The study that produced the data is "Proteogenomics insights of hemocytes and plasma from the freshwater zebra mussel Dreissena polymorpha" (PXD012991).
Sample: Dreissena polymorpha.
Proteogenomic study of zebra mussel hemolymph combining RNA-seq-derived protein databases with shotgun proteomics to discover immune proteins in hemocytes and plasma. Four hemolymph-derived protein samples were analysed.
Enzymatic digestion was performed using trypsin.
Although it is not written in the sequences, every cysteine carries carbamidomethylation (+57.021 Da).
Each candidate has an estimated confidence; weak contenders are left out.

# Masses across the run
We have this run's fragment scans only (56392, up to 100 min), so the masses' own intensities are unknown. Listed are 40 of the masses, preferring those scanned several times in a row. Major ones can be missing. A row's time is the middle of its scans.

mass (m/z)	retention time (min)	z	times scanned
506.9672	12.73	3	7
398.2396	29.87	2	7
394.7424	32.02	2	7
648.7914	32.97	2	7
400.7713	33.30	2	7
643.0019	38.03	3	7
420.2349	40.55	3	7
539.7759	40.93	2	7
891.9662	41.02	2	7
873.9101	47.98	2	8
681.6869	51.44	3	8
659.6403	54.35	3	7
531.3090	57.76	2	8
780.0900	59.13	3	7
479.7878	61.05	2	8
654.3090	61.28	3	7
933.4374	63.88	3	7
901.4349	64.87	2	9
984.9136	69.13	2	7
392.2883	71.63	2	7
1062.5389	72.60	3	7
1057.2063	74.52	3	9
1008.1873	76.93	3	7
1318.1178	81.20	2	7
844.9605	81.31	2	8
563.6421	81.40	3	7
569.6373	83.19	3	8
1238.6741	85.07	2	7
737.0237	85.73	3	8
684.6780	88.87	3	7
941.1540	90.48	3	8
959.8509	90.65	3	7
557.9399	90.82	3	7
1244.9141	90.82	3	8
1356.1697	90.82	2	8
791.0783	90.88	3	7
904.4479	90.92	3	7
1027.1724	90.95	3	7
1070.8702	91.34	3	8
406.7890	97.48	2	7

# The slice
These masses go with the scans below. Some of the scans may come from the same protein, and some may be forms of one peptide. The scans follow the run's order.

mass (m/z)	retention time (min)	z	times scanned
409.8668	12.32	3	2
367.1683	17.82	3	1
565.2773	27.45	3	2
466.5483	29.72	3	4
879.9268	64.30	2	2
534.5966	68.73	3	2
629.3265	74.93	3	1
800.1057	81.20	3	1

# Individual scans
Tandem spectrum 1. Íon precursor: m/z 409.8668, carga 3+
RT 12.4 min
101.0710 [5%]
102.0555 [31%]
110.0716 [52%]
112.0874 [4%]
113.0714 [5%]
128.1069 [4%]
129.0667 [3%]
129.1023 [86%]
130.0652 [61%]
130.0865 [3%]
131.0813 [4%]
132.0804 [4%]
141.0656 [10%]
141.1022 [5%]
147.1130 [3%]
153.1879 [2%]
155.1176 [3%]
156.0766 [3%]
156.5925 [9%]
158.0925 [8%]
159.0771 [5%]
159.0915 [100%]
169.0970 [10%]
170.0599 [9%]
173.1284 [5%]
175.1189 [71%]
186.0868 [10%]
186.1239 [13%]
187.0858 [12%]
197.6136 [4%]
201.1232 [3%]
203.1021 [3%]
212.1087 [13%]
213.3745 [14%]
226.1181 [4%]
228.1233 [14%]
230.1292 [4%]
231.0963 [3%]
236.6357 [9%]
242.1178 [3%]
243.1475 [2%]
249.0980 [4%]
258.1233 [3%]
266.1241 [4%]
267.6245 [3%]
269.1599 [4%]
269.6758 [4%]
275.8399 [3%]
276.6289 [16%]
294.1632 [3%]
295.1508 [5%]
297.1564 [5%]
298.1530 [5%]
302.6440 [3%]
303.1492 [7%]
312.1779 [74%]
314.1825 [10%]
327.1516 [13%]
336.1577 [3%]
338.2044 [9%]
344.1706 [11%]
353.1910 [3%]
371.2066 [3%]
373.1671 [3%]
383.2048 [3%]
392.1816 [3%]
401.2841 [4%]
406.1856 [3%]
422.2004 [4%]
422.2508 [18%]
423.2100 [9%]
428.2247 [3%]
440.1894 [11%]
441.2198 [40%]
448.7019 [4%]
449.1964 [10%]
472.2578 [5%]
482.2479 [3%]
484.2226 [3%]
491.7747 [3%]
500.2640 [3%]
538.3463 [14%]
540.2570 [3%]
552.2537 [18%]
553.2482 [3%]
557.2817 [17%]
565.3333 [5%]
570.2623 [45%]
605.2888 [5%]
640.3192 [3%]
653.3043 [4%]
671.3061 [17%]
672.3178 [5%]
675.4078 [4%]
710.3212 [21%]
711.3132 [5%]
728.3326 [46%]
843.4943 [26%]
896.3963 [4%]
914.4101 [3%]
Putative peptide: KGGAWGTEEHR
Posterior probability: 0.99
From: Galectin (DPMN_087445, A0A9D4KU84)
Peak identities:
101.0710 int. GA-CO
102.0555 E immonium
110.0716 H immonium
112.0874 R-NH3 immonium
113.0714 b3-H2O++
129.0667 int. GA
131.0813 int. GT-CO
141.0656 int. GT-H2O
156.5925 y2++
158.0925 y1-NH3+
159.0771 int. GT
159.0915 W immonium
169.0970 b2-NH3+
175.1189 y1+
186.0868 int. GGA
186.1239 b2+
203.1021 int. TE-CO
212.1087 y3-H2O++
226.1181 b3-NH3+
230.1292 int. AW-CO
231.0963 int. TE
242.1178 b5-NH3++
243.1475 b3+
258.1233 int. AW
276.6289 y4-H2O++
295.1508 y2-NH3+
297.1564 b4-NH3+
312.1779 y2+
314.1825 b4+
327.1516 y5-H2O++
336.1577 y5++
423.2100 y3-H2O+
441.2198 y3+
448.7019 y7-H2O++
449.1964 y7-NH3++
482.2479 b5-H2O+
484.2226 y8-H2O++
500.2640 b5+
540.2570 b6-NH3+
552.2537 y4-H2O+
557.2817 b6+
570.2623 y4+
640.3192 b7-H2O+
653.3043 y5-H2O+
671.3061 y5+
710.3212 y6-H2O+
728.3326 y6+
896.3963 y7-H2O+
914.4101 y7+
Probable second peptide in the scan: VTGKPAHHLLR (3+, m/z 410.25): b2+ 201.1232, y3+ 401.2841, y4+ 538.3463, y5+ 675.4078, y7+ 843.4943

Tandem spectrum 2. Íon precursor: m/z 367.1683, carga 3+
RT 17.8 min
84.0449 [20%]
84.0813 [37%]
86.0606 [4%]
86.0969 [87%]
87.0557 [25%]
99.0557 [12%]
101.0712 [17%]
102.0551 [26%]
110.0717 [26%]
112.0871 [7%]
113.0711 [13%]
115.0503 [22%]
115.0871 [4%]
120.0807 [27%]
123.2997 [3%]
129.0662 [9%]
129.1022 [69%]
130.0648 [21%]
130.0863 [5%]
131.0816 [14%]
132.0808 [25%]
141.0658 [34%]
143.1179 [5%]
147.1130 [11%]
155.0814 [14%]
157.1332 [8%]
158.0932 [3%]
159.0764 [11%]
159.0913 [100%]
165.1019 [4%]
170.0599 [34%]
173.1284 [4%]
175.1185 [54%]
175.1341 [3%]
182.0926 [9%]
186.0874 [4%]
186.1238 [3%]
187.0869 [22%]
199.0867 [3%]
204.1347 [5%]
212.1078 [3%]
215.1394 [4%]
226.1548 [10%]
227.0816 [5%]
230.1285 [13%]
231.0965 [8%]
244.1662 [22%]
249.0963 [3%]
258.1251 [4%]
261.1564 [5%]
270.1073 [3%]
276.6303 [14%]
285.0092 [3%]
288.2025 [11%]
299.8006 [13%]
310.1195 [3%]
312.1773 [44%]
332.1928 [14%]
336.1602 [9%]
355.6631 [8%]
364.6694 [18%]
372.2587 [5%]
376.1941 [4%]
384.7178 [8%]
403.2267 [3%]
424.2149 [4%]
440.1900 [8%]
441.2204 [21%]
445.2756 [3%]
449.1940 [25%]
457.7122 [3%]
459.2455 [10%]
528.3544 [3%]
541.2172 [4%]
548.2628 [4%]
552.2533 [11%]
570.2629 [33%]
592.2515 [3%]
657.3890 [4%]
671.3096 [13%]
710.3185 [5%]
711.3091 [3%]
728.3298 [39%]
Against scan 1, this peptide measures about 128.10 Da lighter. Recurring here: that scan's y1+, y2+, y3+, y4+, y5+, y5++ and y6+. Moved by the same mass: that scan's b3+ to 115.0503 (b2+ here), b4+ to 186.0874 (b3+ here).
Putative peptide: GGAWGTEEHR
Posterior probability: 0.99
From: Galectin (DPMN_087445, A0A9D4KU84)
Peak identities:
84.0449 E-H2O immonium
87.0557 a2+
102.0551 E immonium
110.0717 H immonium
112.0871 R-NH3 immonium
115.0503 b2+
158.0932 a3+
159.0913 W immonium
175.1185 y1+
186.0874 b3+
212.1078 y3-H2O++
276.6303 y4-H2O++
312.1773 y2+
336.1602 y5++
355.6631 y6-H2O++
364.6694 y6++
441.2204 y3+
449.1940 y7-NH3++
457.7122 y7++
552.2533 y4-H2O+
570.2629 y4+
671.3096 y5+
710.3185 y6-H2O+
711.3091 y6-NH3+
728.3298 y6+
Probable second peptide in the scan: M(ox)GHAGAIIAGGK (3+, m/z 366.86): y1+ 147.1130, y2+ 204.1347, y3+ 261.1564, y4+ 332.1928, y5+ 445.2756, b6+ 541.2172

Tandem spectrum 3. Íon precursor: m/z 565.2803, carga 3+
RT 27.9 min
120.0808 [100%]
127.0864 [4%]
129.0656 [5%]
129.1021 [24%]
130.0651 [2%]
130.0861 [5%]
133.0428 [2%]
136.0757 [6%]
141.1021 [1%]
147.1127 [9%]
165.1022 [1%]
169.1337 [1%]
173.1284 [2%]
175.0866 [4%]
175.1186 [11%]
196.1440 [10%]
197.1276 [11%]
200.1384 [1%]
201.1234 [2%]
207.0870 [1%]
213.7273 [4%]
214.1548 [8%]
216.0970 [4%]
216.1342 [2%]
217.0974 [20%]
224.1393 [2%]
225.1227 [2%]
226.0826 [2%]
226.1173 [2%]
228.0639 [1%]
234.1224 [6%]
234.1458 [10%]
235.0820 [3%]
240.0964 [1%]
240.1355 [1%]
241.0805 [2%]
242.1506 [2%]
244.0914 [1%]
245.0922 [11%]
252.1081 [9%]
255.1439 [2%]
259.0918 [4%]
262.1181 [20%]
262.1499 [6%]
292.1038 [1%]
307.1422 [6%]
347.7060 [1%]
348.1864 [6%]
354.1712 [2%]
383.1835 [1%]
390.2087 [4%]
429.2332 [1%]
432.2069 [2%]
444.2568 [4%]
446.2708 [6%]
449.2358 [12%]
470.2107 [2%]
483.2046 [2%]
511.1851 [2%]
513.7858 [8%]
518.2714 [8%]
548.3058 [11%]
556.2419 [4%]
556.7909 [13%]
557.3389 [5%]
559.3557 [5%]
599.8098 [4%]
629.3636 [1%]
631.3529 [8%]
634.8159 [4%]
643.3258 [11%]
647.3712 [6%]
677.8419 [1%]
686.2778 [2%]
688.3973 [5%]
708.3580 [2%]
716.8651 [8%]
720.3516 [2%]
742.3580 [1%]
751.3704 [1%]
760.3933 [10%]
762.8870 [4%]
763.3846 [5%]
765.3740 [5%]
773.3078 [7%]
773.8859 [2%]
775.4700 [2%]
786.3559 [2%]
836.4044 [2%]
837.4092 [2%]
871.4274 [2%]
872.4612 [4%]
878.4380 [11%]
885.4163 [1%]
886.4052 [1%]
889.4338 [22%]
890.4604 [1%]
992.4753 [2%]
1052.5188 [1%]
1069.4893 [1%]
Putative peptide: FNFSGDHNKVVTNSK
Posterior probability: 0.99
From: Galectin (DPMN_087445, A0A9D4KU84)
Peak identities:
120.0808 F immonium
129.1021 y1-H2O+
130.0861 y1-NH3+
147.1127 y1+
173.1284 int. VT-CO
201.1234 int. VT
216.0970 int. TN
216.1342 y2-H2O+
225.1227 y4++
234.1224 a2+
234.1458 y2+
245.0922 b2-NH3+
252.1081 int. HN
262.1181 b2+
348.1864 y3+
432.2069 y4-NH3+
449.2358 y4+
513.7858 y9++
548.3058 y5+
599.8098 y11++
629.3636 y6-H2O+
634.8159 y12-NH3++
643.3258 y12++
647.3712 y6+
708.3580 y13-NH3++
716.8651 y13++
765.3740 b14-H2O++
773.8859 y14++
775.4700 y7+

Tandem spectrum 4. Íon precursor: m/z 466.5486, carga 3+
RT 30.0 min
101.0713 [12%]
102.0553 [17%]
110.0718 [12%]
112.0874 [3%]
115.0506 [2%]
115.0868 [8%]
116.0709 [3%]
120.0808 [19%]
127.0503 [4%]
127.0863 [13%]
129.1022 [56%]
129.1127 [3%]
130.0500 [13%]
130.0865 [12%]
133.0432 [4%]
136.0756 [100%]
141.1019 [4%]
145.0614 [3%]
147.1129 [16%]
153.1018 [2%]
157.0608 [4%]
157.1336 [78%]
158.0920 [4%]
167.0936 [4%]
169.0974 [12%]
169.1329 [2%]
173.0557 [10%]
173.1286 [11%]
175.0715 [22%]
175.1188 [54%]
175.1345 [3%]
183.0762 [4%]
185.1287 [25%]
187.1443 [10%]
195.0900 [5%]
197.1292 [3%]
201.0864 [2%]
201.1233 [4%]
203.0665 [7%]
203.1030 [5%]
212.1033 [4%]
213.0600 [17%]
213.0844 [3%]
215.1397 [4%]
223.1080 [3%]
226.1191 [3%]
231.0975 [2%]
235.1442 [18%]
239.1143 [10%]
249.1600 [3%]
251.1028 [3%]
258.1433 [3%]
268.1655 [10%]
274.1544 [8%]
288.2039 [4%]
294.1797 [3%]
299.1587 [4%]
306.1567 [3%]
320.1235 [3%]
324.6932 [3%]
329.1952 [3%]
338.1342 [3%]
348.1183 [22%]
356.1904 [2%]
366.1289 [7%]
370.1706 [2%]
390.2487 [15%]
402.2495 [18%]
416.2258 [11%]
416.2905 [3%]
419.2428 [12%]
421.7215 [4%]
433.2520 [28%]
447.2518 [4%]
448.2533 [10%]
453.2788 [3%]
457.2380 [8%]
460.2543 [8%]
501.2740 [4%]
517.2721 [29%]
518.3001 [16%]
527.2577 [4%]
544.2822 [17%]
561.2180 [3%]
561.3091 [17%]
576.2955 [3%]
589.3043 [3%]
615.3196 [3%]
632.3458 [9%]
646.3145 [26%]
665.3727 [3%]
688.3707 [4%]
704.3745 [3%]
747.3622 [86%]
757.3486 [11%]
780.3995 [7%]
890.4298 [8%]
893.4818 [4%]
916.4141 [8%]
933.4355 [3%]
Putative peptide: no reliable match

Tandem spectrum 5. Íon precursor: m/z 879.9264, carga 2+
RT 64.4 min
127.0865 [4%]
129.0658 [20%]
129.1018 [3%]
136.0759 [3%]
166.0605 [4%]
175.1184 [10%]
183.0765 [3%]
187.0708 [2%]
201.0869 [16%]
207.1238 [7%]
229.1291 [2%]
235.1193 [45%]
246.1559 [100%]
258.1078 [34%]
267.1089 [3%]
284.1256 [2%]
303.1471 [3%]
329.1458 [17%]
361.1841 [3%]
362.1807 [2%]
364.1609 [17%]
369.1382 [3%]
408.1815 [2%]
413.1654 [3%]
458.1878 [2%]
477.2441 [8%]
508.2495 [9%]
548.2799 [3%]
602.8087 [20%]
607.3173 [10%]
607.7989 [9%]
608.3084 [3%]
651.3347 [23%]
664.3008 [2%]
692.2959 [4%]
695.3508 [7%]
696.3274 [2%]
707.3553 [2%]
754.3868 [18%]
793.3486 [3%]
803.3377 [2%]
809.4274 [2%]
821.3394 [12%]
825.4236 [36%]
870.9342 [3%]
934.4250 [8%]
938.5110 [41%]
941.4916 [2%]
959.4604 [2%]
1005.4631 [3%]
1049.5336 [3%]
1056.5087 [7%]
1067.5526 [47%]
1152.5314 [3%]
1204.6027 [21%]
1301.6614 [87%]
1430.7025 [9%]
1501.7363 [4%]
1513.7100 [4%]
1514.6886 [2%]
Putative peptide: GAEAEPHEIAFVFDAR
Posterior probability: 0.99
From: Galectin (DPMN_087445, A0A9D4KU84)
Peak identities:
129.0658 b2+
175.1184 y1+
183.0765 int. AE-H2O
187.0708 int. DA
201.0869 int. AE
207.1238 int. PH-CO
229.1291 y2-NH3+
235.1193 int. PH
246.1559 y2+
258.1078 b3+
267.1089 int. HE
329.1458 b4+
361.1841 y3+
364.1609 int. EPH
458.1878 b5+
477.2441 int. PHEI
508.2495 y4+
548.2799 int. PHEIA
602.8087 y10++
607.3173 y5+
651.3347 y11++
664.3008 a7+
692.2959 b7+
695.3508 int. PHEIAF
754.3868 y6+
793.3486 a8+
803.3377 b8-H2O+
821.3394 b8+
825.4236 y7+
934.4250 b9+
938.5110 y8+
1005.4631 b10+
1049.5336 y9-H2O+
1067.5526 y9+
1152.5314 b11+
1204.6027 y10+
1301.6614 y11+
1430.7025 y12+
1501.7363 y13+

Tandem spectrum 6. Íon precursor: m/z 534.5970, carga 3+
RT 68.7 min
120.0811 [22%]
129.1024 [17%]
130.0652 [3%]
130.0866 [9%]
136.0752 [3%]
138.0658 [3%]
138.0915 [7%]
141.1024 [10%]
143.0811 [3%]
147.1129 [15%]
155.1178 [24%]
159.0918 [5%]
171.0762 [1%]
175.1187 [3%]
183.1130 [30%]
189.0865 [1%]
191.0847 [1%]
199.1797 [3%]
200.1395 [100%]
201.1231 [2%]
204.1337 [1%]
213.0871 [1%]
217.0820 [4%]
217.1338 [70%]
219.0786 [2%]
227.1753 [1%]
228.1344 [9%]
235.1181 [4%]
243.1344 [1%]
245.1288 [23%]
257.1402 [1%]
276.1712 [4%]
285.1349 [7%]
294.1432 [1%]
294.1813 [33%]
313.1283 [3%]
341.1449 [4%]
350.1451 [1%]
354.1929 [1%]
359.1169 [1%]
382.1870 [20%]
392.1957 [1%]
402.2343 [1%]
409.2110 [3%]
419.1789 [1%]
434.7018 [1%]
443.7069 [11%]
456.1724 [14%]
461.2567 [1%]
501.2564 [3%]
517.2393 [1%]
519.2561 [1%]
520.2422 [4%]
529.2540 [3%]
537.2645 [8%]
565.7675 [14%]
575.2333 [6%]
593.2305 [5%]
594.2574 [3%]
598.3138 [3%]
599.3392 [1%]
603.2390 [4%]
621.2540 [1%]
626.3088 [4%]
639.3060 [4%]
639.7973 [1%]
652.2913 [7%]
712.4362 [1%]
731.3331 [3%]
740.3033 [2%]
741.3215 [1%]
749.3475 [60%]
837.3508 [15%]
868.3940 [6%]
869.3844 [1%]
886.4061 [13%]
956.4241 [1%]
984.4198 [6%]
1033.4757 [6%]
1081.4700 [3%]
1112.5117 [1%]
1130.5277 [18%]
Putative peptide: NLPFPFHPDQDFK
Posterior probability: 0.99
From: Galectin (DPMN_087445, A0A9D4KU84)
Peak identities:
120.0811 F immonium
129.1024 y1-H2O+
130.0866 y1-NH3+
147.1129 y1+
200.1395 a2+
213.0871 int. PD
217.1338 int. PF-CO
228.1344 b2+
235.1181 int. HP
245.1288 int. PF
257.1402 int. FH-CO
276.1712 y2-H2O+
285.1349 int. FH
294.1813 y2+
341.1449 int. PDQ
350.1451 int. HPD
359.1169 int. DQD
382.1870 int. PFH
392.1957 int. FPF
409.2110 y3+
434.7018 y7-H2O++
443.7069 y7++
456.1724 int. PDQD
517.2393 y8++
519.2561 y4-H2O+
520.2422 y4-NH3+
529.2540 int. FPFH
537.2645 y4+
565.7675 y9++
603.2390 int. PDQDF
626.3088 int. PFPFH
639.3060 y10++
652.2913 y5+
731.3331 y6-H2O+
749.3475 y6+
868.3940 y7-H2O+
869.3844 y7-NH3+
886.4061 y7+
1033.4757 y8+
1112.5117 y9-H2O+
1130.5277 y9+

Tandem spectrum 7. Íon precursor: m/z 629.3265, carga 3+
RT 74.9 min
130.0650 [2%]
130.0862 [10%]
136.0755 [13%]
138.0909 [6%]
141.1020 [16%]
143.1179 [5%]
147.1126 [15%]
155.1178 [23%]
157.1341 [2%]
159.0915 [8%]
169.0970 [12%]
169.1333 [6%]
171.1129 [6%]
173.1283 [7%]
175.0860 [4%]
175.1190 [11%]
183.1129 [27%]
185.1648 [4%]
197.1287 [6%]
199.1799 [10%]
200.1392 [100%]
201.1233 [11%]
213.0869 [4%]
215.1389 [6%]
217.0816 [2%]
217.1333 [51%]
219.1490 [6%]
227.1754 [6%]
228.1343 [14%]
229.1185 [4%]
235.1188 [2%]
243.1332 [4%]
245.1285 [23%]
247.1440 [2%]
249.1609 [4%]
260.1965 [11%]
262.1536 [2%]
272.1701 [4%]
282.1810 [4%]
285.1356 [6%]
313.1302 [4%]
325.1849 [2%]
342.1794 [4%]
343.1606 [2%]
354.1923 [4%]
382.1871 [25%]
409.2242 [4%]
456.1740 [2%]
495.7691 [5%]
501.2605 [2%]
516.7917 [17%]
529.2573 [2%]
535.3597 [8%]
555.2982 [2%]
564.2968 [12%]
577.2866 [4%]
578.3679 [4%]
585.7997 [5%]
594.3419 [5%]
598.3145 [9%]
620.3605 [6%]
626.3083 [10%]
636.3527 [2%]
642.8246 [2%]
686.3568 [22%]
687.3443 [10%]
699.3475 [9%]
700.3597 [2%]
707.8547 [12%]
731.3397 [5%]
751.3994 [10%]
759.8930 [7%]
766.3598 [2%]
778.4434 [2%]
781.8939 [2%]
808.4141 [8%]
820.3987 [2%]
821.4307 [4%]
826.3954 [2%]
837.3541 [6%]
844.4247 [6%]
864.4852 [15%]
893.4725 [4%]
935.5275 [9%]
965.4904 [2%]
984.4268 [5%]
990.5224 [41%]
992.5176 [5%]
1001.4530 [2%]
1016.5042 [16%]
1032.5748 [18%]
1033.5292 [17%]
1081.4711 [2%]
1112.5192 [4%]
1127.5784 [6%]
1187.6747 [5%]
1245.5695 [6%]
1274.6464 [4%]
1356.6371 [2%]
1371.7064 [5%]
Putative peptide: unassigned

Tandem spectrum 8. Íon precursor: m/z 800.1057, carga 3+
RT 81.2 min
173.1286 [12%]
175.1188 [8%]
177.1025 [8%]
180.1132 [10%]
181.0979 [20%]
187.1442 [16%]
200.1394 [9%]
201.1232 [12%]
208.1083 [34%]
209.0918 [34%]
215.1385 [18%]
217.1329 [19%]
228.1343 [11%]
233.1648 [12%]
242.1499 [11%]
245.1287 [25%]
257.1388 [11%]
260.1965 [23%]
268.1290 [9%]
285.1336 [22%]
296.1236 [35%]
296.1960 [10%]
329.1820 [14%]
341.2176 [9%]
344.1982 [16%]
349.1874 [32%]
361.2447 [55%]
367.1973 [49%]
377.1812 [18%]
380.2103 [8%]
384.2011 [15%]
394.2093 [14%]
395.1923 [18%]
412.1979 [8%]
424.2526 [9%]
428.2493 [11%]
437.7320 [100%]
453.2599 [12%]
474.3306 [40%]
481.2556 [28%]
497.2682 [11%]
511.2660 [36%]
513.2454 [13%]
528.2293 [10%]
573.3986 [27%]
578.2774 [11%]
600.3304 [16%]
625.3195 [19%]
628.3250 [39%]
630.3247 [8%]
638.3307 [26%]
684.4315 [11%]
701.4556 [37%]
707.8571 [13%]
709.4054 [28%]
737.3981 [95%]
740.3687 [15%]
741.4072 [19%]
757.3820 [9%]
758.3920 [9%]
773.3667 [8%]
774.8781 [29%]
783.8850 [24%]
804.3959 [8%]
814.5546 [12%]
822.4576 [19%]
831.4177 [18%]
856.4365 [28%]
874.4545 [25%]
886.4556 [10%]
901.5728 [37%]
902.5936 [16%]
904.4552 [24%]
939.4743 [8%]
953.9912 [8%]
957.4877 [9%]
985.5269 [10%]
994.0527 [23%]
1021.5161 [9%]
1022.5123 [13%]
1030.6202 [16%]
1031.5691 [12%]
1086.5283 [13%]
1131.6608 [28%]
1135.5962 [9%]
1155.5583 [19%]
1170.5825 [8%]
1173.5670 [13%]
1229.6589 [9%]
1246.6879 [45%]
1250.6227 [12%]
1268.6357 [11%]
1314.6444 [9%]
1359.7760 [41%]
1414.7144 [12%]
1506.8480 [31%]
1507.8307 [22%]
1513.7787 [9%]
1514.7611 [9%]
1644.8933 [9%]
Putative peptide: QPSVPFVHFIDTESIQVITIK
Posterior probability: 0.99
From: Galectin (DPMN_087445, A0A9D4KU84)
Peak identities:
173.1286 int. SI-CO
187.1442 int. IT-CO
200.1394 int. QV-CO
201.1232 int. SI
208.1083 b2-H2O+
209.0918 b2-NH3+
215.1385 int. IT
217.1329 int. PF-CO
228.1343 int. QV
242.1499 int. IQ
245.1287 int. PF
257.1388 int. HF-CO
260.1965 y2+
285.1336 int. HF
296.1236 b3-NH3+
329.1820 int. SIQ
341.2176 int. IQV
344.1982 int. VPF
361.2447 y3+
384.2011 int. FVH
394.2093 b4-H2O+
395.1923 b4-NH3+
428.2493 int. SIQV
437.7320 b8-H2O++
474.3306 y4+
481.2556 int. PFVH
511.2660 b9-H2O++
513.2454 int. HFID
573.3986 y5+
625.3195 b11-H2O++
628.3250 int. PFVHF
638.3307 b6-H2O+
684.4315 y6-NH3+
701.4556 y6+
737.3981 b7-H2O+
740.3687 b13-H2O++
741.4072 int. PFVHFI
783.8850 b14-H2O++
822.4576 y14++
874.4545 b8-H2O+
901.5728 y8+
904.4552 b16-H2O++
953.9912 b17-H2O++
985.5269 y17-NH3++
994.0527 y17++
1021.5161 b9-H2O+
1022.5123 b9-NH3+
1030.6202 y9+
1131.6608 y10+
1135.5962 b10-NH3+
1229.6589 y11-NH3+
1246.6879 y11+
1250.6227 b11-NH3+
1359.7760 y12+
1506.8480 y13+

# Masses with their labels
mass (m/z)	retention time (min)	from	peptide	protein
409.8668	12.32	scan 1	KGGAWGTEEHR	Galectin (A0A9D4KU84)
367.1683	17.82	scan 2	GGAWGTEEHR	Galectin (A0A9D4KU84)
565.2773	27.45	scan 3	FNFSGDHNKVVTNSK	Galectin (A0A9D4KU84)
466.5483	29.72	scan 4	unassigned	-
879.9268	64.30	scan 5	GAEAEPHEIAFVFDAR	Galectin (A0A9D4KU84)
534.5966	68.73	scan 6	NLPFPFHPDQDFK	Galectin (A0A9D4KU84)
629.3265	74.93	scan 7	unassigned	-
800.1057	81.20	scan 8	QPSVPFVHFIDTESIQVITIK	Galectin (A0A9D4KU84)

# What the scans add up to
- Scans 1, 2, 3, 5, 6 and 8: 6 peptides of Galectin (DPMN_087445, A0A9D4KU84). These scans cover residues 7-27 and 44-98 of its 146 residues.